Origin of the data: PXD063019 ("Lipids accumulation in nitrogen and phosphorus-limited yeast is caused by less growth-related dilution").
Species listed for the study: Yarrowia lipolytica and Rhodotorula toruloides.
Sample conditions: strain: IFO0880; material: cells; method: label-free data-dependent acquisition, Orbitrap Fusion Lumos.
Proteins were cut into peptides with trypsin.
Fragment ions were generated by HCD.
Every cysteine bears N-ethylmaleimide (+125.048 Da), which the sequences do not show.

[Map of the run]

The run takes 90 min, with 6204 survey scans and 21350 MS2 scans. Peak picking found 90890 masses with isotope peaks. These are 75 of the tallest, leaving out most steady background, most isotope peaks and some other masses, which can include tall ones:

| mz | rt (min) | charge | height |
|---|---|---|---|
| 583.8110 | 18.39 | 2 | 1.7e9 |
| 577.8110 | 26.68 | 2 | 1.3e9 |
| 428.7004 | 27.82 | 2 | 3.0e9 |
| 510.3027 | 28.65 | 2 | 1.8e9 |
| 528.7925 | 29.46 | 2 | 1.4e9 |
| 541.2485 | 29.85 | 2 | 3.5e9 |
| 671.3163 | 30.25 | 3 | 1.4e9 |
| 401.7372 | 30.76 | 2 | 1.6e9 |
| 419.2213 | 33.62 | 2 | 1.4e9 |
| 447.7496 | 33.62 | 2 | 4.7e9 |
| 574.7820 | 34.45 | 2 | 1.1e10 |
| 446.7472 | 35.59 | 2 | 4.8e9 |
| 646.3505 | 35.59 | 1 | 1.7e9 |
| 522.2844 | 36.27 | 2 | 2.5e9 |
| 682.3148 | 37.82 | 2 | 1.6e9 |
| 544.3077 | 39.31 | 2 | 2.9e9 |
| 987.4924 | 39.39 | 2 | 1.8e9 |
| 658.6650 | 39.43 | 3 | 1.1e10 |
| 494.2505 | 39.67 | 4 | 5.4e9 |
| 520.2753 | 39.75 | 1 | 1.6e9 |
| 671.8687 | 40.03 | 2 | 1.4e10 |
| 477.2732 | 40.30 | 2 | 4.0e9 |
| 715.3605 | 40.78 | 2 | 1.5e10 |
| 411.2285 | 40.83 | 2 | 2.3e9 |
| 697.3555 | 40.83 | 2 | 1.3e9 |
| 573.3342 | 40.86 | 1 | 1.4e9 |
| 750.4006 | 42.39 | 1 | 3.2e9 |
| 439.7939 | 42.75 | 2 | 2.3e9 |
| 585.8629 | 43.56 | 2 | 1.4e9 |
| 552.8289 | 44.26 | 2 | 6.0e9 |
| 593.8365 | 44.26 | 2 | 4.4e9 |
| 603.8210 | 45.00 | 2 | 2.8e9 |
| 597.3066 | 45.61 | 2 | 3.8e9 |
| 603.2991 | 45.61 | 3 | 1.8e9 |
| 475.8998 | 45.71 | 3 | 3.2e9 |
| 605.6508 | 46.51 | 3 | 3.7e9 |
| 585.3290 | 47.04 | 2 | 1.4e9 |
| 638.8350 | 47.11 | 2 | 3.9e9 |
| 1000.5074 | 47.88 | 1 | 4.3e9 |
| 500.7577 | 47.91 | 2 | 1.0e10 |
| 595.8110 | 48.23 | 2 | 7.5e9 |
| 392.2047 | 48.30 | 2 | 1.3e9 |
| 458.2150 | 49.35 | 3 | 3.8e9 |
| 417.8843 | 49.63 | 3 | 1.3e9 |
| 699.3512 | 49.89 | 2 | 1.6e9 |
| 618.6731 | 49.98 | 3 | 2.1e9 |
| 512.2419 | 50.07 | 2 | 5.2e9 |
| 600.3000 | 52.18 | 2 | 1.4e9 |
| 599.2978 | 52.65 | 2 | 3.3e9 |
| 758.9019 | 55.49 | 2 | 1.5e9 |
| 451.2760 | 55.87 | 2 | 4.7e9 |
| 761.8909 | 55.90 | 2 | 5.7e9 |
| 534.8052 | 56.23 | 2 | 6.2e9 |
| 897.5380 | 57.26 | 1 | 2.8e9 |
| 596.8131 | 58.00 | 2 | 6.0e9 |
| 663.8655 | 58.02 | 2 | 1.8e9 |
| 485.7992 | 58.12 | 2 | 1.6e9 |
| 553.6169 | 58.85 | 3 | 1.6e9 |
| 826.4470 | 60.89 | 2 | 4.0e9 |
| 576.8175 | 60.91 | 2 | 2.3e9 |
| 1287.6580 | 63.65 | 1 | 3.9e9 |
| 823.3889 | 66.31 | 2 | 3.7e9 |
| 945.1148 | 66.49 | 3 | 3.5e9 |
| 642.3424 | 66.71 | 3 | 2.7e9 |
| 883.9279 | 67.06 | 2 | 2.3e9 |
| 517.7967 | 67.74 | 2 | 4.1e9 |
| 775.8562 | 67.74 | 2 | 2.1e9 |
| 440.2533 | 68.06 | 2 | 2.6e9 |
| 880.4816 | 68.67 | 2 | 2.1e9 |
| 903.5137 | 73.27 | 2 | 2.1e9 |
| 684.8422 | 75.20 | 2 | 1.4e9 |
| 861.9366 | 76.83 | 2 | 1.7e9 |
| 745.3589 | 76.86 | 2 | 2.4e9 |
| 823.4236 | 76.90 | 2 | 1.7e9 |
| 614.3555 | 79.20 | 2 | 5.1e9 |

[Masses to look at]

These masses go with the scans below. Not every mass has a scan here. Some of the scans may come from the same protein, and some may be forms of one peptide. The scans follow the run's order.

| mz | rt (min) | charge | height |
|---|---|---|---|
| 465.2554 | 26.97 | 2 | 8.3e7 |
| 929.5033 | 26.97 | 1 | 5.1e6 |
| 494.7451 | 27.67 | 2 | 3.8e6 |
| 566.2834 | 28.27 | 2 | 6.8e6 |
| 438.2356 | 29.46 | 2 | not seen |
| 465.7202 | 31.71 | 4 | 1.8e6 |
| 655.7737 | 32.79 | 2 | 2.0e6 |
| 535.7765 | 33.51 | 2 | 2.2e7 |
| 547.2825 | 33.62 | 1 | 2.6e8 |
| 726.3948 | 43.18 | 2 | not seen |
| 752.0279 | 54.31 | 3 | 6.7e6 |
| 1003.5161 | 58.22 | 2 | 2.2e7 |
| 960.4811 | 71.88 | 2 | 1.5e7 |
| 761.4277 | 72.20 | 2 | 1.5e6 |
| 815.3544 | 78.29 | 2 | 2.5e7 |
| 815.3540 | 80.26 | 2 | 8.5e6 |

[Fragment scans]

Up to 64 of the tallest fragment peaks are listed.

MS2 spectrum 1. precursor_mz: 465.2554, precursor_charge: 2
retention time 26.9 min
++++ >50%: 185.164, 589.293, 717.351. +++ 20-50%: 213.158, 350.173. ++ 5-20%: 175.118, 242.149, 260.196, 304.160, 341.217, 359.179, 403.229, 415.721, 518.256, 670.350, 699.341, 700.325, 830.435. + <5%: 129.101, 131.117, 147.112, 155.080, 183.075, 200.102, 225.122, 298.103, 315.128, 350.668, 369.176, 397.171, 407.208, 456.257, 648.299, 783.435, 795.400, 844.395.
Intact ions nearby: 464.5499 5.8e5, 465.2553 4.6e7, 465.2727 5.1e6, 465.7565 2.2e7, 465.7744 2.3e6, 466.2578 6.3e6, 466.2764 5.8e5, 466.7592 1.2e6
Peak identities: 175.12 [y1], 304.16 [y2], 403.23 [y3], 518.26 [y4], 589.29 [y5], 717.35 [y6], 359.18 [y6 2+], 830.44 [y7], 415.72 [y7 2+], 213.16 [b2], 341.22 [b3], 699.34 [y6-H2O], 700.33 [y6-NH3], 350.17 [y6-H2O 2+], 350.67 [y6-NH3 2+], 407.21 [y7-NH3 2+], 185.16 [a2], 200.10 [int. QA], 242.15 [int. LQ], 315.13 [int. QAD]
Candidate: VLQADVER
Confidence: 99%
Close rivals: none close

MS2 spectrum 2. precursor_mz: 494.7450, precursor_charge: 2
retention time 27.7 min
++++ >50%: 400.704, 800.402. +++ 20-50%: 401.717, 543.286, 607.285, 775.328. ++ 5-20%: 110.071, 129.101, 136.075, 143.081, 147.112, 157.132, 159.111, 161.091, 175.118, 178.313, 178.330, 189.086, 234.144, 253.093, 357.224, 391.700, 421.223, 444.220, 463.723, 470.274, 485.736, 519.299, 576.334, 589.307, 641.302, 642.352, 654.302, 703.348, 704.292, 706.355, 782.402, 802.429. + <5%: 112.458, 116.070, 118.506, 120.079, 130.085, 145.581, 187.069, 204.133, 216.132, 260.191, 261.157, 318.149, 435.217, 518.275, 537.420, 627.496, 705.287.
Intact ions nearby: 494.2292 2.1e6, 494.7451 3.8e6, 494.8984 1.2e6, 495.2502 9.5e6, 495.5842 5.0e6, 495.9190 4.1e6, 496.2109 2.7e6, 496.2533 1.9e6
Peak identities: 147.11 [y1], 234.14 [y2], 589.31 [y5], 703.35 [y6], 800.40 [y7], 400.70 [y7 2+], 444.22 [y8 2+], 189.09 [b2], 129.10 [y1-H2O], 130.09 [y1-NH3], 216.13 [y2-H2O], 391.70 [y7-H2O 2+], 435.22 [y8-H2O 2+], 161.09 [a2], 485.74 [precursor-H2O 2+], 110.07 [imm(H)], 120.08 [imm(F)]
Candidate: TSPNAHFSK
Confidence: 99%
Close rivals: none close

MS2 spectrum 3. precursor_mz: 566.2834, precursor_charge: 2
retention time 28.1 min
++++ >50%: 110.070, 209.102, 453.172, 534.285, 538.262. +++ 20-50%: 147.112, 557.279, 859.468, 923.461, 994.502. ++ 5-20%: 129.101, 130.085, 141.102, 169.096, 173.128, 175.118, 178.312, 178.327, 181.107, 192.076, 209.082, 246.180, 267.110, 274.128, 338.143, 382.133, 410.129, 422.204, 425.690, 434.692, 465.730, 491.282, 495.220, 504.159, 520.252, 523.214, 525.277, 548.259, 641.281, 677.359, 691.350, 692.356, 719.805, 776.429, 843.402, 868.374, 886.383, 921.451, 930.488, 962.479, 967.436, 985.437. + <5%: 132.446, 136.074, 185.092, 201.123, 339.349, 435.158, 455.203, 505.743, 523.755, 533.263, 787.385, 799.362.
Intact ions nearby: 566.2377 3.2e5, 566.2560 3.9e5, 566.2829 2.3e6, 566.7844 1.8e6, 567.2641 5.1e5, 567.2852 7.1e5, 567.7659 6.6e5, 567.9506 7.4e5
Peak identities: 147.11 [y1], 246.18 [y2], 491.28 [y5], 677.36 [y6], 776.43 [y7], 923.46 [y8], 994.50 [y9], 209.10 [b2], 455.20 [b4], 641.28 [b5], 799.36 [b7], 886.38 [b8], 985.44 [b9], 129.10 [y1-H2O], 130.09 [y1-NH3], 859.47 [y8-CH4SO], 868.37 [b8-H2O], 434.69 [b8-H2O 2+], 921.45 [b9-CH4SO], 967.44 [b9-H2O], 181.11 [a2], 534.29 [precursor-CH4SO 2+], 557.28 [precursor-H2O 2+], 110.07 [imm(H)]
Candidate: HAM[Oxidation]VWGTSVK
Confidence: 99%
Close rivals: none close

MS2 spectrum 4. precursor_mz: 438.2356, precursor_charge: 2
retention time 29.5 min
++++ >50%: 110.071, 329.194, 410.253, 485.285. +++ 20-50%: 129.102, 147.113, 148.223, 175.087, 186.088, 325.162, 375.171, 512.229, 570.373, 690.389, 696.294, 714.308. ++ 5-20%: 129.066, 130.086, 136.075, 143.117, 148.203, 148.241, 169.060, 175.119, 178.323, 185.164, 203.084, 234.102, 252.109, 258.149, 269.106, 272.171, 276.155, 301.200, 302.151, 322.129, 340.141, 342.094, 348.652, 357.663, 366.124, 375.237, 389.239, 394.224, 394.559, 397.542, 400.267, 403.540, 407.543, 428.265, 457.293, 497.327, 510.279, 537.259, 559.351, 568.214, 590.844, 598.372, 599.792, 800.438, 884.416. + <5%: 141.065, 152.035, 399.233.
Peak identities: 147.11 [y1], 276.16 [y2], 389.24 [y3], 559.35 [y5], 690.39 [y6], 186.09 [b2], 129.10 [y1-H2O], 130.09 [y1-NH3], 800.44 [y7-H2O], 169.06 [b2-NH3]
Candidate: GQMAVIEK
Confidence: 95%
Close rivals: none close

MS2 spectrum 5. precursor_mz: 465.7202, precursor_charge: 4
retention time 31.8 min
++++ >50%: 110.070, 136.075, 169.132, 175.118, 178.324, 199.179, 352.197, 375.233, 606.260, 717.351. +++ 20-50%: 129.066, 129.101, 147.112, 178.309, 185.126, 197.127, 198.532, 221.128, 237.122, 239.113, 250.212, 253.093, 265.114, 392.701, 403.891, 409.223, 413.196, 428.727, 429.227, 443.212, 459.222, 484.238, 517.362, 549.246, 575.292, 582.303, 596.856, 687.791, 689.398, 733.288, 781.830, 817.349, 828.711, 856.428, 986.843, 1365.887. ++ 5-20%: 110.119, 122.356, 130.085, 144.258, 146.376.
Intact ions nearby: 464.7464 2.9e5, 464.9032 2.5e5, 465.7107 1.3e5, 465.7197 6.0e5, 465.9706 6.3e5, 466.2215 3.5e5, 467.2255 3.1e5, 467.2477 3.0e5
Peak identities: none
Candidate: no reliable match

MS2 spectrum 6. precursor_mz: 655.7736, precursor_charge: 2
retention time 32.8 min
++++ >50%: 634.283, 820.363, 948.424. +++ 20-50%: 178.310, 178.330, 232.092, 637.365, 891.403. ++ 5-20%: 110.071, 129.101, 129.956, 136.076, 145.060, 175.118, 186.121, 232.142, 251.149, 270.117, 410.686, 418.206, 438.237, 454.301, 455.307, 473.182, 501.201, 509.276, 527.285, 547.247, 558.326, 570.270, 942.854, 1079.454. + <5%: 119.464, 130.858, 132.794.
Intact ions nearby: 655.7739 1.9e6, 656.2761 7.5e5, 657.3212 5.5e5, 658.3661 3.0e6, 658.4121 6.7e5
Peak identities: 175.12 [y1], 232.14 [y2], 418.21 [y4], 547.25 [y5], 634.28 [y6], 820.36 [y7], 410.69 [y7 2+], 891.40 [y8], 948.42 [y9], 1079.45 [y10], 145.06 [b2], 232.09 [b3], 473.18 [b6-H2O]
Candidate: SGSMGAWSEGEGR
Confidence: 99%
Close rivals: none close

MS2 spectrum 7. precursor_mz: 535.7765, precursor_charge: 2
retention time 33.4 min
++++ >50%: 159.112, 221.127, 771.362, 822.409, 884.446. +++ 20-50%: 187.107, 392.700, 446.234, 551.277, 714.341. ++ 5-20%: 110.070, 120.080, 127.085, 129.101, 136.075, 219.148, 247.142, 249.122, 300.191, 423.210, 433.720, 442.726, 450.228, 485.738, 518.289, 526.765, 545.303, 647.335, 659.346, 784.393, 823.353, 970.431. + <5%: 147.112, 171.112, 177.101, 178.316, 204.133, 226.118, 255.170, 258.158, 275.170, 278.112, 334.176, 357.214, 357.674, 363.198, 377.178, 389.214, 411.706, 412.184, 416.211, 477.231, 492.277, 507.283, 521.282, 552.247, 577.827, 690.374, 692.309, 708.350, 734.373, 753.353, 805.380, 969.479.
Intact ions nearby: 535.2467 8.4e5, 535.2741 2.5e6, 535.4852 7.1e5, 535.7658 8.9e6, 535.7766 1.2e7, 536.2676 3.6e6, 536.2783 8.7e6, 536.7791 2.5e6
Peak identities: 363.20 [y3], 450.23 [y4], 551.28 [y5], 714.34 [y6], 357.67 [y6 2+], 771.36 [y7], 884.45 [y8], 442.73 [y8 2+], 187.11 [b2], 300.19 [b3], 357.21 [b4], 708.35 [b7], 258.16 [y2-H2O], 753.35 [y7-H2O], 377.18 [y7-H2O 2+], 433.72 [y8-H2O 2+], 159.11 [a2], 171.11 [int. LG], 334.18 [int. LGY], 136.08 [imm(Y)]
Candidate: SVLGYTSSTR
Confidence: 99%
Close rivals: none close

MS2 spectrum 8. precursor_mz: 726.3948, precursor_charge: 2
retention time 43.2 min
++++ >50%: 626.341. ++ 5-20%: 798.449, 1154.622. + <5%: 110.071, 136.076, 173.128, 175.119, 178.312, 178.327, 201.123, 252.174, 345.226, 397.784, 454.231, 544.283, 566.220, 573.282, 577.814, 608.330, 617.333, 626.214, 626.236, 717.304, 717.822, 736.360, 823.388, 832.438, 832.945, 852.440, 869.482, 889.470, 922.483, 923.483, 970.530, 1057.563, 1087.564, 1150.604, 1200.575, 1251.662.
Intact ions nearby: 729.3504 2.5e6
Peak identities: 175.12 [y1], 798.45 [y7], 869.48 [y8], 970.53 [y9], 1057.56 [y10], 1154.62 [y11], 577.81 [y11 2+], 1251.66 [y12], 626.34 [y12 2+], 201.12 [b2], 617.33 [y12-H2O 2+], 173.13 [a2], 454.23 [int. PPSTA]
Candidate: SLPPSTAPSPQLTR
Confidence: 99%
Close rivals: none close

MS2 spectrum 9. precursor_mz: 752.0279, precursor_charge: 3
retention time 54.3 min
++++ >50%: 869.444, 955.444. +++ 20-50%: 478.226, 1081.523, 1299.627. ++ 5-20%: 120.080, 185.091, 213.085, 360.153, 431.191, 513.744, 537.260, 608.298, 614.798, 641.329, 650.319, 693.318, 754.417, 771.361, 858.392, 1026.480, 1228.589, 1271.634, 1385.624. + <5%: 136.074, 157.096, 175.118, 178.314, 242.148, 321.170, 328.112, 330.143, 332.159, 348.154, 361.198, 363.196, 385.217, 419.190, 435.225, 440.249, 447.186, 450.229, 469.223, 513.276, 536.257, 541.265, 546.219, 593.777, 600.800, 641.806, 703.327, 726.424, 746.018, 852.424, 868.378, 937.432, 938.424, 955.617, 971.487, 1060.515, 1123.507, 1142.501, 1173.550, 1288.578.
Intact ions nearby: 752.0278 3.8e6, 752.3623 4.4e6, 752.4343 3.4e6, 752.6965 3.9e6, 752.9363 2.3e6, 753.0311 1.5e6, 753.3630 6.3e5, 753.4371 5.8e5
Peak identities: 175.12 [y1], 363.20 [y3], 450.23 [y4], 537.26 [y5], 608.30 [y6], 771.36 [y7], 858.39 [y8], 955.44 [y9], 478.23 [y9 2+], 1026.48 [y10], 513.74 [y10 2+], 1173.55 [y11], 1288.58 [y12], 1385.62 [y13], 693.32 [y13 2+], 385.22 [b3], 513.28 [b4], 641.33 [b5], 321.17 [b5 2+], 754.42 [b6], 869.44 [b7], 435.23 [b7 2+], 1081.52 [b9], 541.27 [b9 2+], 1228.59 [b10], 614.80 [b10 2+], 1299.63 [b11], 650.32 [b11 2+], 937.43 [y9-H2O], 938.42 [y9-NH3], 469.22 [y9-H2O 2+], 852.42 [b7-NH3], 641.81 [b11-NH3 2+], 726.42 [a6], 1271.63 [a11], 746.02 [precursor-H2O 3+], 157.10 [int. PS-CO], 185.09 [int. PS], 213.09 [int. DP], 242.15 [int. QL], 328.11 [int. DPD], 330.14 [int. PSY-H2O], 348.15 [int. PSY], 360.15 [int. PDF], 419.19 [int. APSY], 431.19 [int. PDFA], 120.08 [imm(F)], 136.07 [imm(Y)]
Candidate: RLDQQLDPDFAPSYASSTSR
Confidence: 99%
Close rivals: none close

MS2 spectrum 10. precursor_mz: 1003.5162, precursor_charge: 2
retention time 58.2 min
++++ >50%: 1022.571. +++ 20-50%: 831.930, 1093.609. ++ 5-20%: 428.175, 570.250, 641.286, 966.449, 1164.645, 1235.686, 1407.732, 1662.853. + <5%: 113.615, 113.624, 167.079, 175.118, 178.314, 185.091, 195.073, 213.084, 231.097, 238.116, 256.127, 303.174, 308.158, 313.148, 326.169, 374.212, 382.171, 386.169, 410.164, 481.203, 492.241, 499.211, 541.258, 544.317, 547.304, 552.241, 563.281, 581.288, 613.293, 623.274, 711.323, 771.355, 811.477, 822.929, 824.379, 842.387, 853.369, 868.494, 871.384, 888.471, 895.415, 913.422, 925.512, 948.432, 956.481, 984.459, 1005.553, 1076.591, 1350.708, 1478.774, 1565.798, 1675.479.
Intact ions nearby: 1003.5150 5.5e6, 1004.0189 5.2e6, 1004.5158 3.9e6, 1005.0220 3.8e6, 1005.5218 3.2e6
Peak identities: 175.12 [y1], 303.17 [y3], 374.21 [y4], 544.32 [y6], 811.48 [y9], 868.49 [y10], 925.51 [y11], 1022.57 [y12], 1093.61 [y13], 547.30 [y13 2+], 1164.65 [y14], 1235.69 [y15], 1350.71 [y16], 1407.73 [y17], 1478.77 [y18], 1565.80 [y19], 1662.85 [y20], 831.93 [y20 2+], 888.47 [y21 2+], 231.10 [b2], 771.36 [b8], 842.39 [b9], 913.42 [b10], 984.46 [b11], 1005.55 [y12-NH3], 1076.59 [y13-NH3], 822.93 [y20-H2O 2+], 213.08 [b2-H2O], 326.17 [b3-H2O], 581.29 [b6-H2O], 824.38 [b9-H2O], 895.42 [b10-H2O], 966.45 [b11-H2O], 167.08 [int. PS-H2O], 185.09 [int. PS], 238.12 [int. PSA-H2O], 256.13 [int. PSA], 313.15 [int. PSAG], 428.18 [int. PSAGD], 499.21 [int. PSAGDA]
Candidate: ETLPSAGDAAAPGGPGIGLAGAR
Confidence: 99%
Close rivals: none close

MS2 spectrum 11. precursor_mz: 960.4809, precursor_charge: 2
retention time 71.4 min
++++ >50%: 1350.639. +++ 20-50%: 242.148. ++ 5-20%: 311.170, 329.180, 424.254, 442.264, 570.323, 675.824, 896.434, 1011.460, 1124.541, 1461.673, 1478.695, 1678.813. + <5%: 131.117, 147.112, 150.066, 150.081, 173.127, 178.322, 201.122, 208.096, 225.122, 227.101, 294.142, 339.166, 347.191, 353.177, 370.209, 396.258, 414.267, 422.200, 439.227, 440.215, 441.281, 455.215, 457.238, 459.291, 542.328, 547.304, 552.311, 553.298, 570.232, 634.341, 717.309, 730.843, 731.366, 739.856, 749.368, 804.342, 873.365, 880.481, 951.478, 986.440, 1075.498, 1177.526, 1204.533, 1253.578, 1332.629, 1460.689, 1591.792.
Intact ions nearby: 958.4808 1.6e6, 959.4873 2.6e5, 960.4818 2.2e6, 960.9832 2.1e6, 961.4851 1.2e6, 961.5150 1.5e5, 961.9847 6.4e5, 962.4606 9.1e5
Peak identities: 147.11 [y1], 347.19 [y3], 547.30 [y5], 634.34 [y6], 749.37 [y7], 896.43 [y8], 1011.46 [y9], 1124.54 [y10], 1253.58 [y11], 1350.64 [y12], 675.82 [y12 2+], 1478.70 [y13], 739.86 [y13 2+], 1591.79 [y14], 1678.81 [y15], 242.15 [b2], 329.18 [b3], 442.26 [b4], 570.32 [b5], 1460.69 [b13], 731.37 [y7-H2O], 1332.63 [y12-H2O], 1461.67 [y13-NH3], 730.84 [y13-H2O 2+], 225.12 [b2-NH3], 311.17 [b3-H2O], 424.25 [b4-H2O], 552.31 [b5-H2O], 553.30 [b5-NH3], 414.27 [a4], 542.33 [a5], 951.48 [precursor-H2O 2+], 173.13 [int. SL-CO], 201.12 [int. SL], 227.10 [int. PE], 455.22 [int. PELD], 457.24 [int. QSLQ], 717.31 [int. PELDFD]
Candidate: LQSLQPELDFDSSIAEK
Confidence: 99%
Close rivals: none close

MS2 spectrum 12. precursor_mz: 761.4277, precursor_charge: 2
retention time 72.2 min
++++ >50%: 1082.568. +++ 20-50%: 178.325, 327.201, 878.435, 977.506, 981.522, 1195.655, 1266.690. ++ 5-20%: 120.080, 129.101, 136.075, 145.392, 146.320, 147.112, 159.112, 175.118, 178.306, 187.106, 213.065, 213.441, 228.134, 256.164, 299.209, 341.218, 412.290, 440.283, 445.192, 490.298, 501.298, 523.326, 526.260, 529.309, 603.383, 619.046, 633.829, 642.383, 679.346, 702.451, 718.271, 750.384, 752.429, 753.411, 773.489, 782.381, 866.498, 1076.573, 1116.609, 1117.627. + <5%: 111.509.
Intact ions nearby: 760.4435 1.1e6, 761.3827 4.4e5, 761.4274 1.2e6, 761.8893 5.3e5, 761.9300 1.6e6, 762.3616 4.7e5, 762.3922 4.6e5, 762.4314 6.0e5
Peak identities: 147.11 [y1], 753.41 [y7], 866.50 [y8], 981.52 [y9], 1082.57 [y10], 1195.66 [y11], 1266.69 [y12], 256.16 [b3], 327.20 [b4], 440.28 [b5], 523.33 [b6-H2O], 129.10 [a2], 299.21 [a4], 412.29 [a5], 752.43 [precursor-H2O 2+], 228.13 [int. GVA], 341.22 [int. GVAI], 136.08 [imm(Y)]
Candidate: VGVAITDLTTGLYAK
Confidence: 99%
Close rivals: none close

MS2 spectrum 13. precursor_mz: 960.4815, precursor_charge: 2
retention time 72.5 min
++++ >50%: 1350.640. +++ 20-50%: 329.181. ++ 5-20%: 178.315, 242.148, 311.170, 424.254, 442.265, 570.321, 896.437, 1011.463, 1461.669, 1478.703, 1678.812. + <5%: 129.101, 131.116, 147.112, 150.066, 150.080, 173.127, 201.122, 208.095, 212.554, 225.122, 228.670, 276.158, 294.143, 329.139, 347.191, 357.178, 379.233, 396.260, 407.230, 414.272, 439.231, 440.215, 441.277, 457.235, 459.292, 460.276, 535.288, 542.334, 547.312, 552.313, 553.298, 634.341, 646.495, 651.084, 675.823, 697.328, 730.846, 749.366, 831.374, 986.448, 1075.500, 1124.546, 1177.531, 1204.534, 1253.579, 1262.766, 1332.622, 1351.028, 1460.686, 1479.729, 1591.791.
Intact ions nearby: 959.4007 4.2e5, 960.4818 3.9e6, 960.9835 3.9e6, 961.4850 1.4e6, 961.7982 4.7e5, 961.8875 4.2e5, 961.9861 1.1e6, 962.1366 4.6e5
The same precursor as scan 11. Shared peaks include scan 11's y9, y10, y11, y12, y12 2+, y13, y14 and y15.
Peak identities: 147.11 [y1], 276.16 [y2], 347.19 [y3], 460.28 [y4], 547.31 [y5], 634.34 [y6], 749.37 [y7], 896.44 [y8], 1011.46 [y9], 1124.55 [y10], 1253.58 [y11], 1350.64 [y12], 675.82 [y12 2+], 1478.70 [y13], 1591.79 [y14], 1678.81 [y15], 242.15 [b2], 329.18 [b3], 442.27 [b4], 570.32 [b5], 1460.69 [b13], 129.10 [y1-H2O], 1332.62 [y12-H2O], 1461.67 [y13-NH3], 730.85 [y13-H2O 2+], 225.12 [b2-NH3], 311.17 [b3-H2O], 424.25 [b4-H2O], 552.31 [b5-H2O], 553.30 [b5-NH3], 414.27 [a4], 173.13 [int. SL-CO], 201.12 [int. SL]
Candidate: LQSLQPELDFDSSIAEK
Confidence: 99%
Close rivals: none close

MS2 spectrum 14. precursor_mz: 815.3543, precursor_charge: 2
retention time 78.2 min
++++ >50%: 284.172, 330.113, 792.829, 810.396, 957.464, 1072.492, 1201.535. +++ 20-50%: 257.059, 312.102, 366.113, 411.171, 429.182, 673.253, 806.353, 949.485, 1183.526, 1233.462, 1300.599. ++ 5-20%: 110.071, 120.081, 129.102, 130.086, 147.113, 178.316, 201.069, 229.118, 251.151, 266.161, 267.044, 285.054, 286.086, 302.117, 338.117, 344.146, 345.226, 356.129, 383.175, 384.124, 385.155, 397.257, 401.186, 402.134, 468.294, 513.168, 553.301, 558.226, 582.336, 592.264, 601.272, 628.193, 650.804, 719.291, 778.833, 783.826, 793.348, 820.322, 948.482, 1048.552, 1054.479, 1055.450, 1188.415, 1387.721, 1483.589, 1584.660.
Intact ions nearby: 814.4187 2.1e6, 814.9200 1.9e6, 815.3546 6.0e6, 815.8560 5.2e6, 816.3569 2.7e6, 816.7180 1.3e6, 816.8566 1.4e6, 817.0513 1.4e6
Peak identities: 147.11 [y1], 284.17 [y2], 397.26 [y3], 468.29 [y4], 582.34 [y5], 810.40 [y6], 957.46 [y7], 1072.49 [y8], 1201.54 [y9], 601.27 [y9 2+], 1300.60 [y10], 650.80 [y10 2+], 330.11 [b2], 429.18 [b3], 558.23 [b4], 673.25 [b5], 820.32 [b6], 1233.46 [b9], 129.10 [y1-H2O], 130.09 [y1-NH3], 266.16 [y2-H2O], 1054.48 [y8-H2O], 1183.53 [y9-H2O], 592.26 [y9-H2O 2+], 312.10 [b2-H2O], 411.17 [b3-H2O], 201.07 [a1], 302.12 [a2], 401.19 [a3], 806.35 [precursor-H2O 2+], 229.12 [int. VE], 251.15 [int. IH], 344.15 [int. VED], 110.07 [imm(H)], 120.08 [imm(F)]
Candidate: CTVEDFCNAIHK
Confidence: 99%
Close rivals: none close

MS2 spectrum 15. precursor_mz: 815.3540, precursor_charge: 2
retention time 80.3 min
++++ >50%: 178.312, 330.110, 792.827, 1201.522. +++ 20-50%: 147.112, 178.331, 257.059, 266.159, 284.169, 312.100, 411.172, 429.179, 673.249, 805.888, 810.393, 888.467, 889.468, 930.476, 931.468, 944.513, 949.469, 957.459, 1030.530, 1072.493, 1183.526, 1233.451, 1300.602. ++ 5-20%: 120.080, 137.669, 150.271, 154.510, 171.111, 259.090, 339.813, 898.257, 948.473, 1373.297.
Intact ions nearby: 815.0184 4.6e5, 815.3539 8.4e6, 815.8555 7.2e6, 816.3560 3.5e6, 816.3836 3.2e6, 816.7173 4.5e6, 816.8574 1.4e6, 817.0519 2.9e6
Same precursor as scan 14, but 2 min later. Recurring here: scan 14's b9, y1, y2, y6, y7, y8, y9 and y10.
Peak identities: 147.11 [y1], 284.17 [y2], 810.39 [y6], 957.46 [y7], 1072.49 [y8], 1201.52 [y9], 1300.60 [y10], 330.11 [b2], 429.18 [b3], 673.25 [b5], 1233.45 [b9], 266.16 [y2-H2O], 1183.53 [y9-H2O], 312.10 [b2-H2O], 411.17 [b3-H2O], 120.08 [imm(F)]
Candidate: CTVEDFCNAIHK
Confidence: 99%
Close rivals: none close

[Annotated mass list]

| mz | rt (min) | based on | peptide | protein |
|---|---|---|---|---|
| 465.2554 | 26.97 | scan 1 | VLQADVER | Uncharacterized protein (A0A0K3CRC0) |
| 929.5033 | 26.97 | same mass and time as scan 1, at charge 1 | VLQADVER | Uncharacterized protein (A0A0K3CRC0) |
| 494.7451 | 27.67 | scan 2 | TSPNAHFSK | Proteophosphoglycan ppg4 (A0A2S9ZY62) |
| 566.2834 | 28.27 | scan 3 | HAM[Oxidation]VWGTSVK | Cytoplasm protein (A0A2S9ZVS0) |
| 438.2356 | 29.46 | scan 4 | GQMAVIEK | Saccharopine dehydrogenase [NAD(+), L-lysine-forming] (A0A061B1M7) |
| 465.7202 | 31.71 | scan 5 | unlabelled | - |
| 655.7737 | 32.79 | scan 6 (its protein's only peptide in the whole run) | SGSMGAWSEGEGR | RHTO0S08e00584g1_1 (A0A061B6G3) (rests on one peptide) |
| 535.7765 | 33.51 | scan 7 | SVLGYTSSTR | Proteophosphoglycan ppg4 (A0A2S9ZY62) |
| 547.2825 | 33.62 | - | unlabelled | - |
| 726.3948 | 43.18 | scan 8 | SLPPSTAPSPQLTR | Proteophosphoglycan ppg4 (A0A2S9ZY62) |
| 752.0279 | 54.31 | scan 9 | RLDQQLDPDFAPSYASSTSR | Anaphase-promoting complex subunit 4 (A0A0K3CPB4) |
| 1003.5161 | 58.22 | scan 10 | ETLPSAGDAAAPGGPGIGLAGAR | Anaphase-promoting complex subunit 4 (A0A0K3CPB4) |
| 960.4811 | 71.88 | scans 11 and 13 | LQSLQPELDFDSSIAEK | Uncharacterized protein (A0A0K3CRC0) |
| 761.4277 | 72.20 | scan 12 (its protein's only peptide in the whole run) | VGVAITDLTTGLYAK | CAIB/BAIF family enzyme (A0A2T0A1B5) (rests on one peptide) |
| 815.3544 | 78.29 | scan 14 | CTVEDFCNAIHK | Cytoplasm protein (A0A2S9ZVS0) |
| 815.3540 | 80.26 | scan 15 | CTVEDFCNAIHK | Cytoplasm protein (A0A2S9ZVS0) |

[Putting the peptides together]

- Scans 1, 11 and 13: 2 peptides of Uncharacterized protein (FGENESH: predicted gene_16.134, A0A0K3CRC0). These scans cover residues 118-125 and 159-175 of its 217 residues.
- Scans 2, 7 and 8: 3 peptides of Proteophosphoglycan ppg4 (AAT19DRAFT_10834, A0A2S9ZY62). These scans cover residues 120-143 and 422-430 of its 1683 residues.
- Scans 3, 14 and 15: 2 peptides of Cytoplasm protein (AAT19DRAFT_11861, A0A2S9ZVS0). These scans cover residues 319-330 and 338-347 of its 371 residues.
- Scans 9 and 10: 2 peptides of Anaphase-promoting complex subunit 4 (FGENESH: predicted gene_9.238, A0A0K3CPB4). These scans cover residues 199-221 and 671-690 of its 947 residues.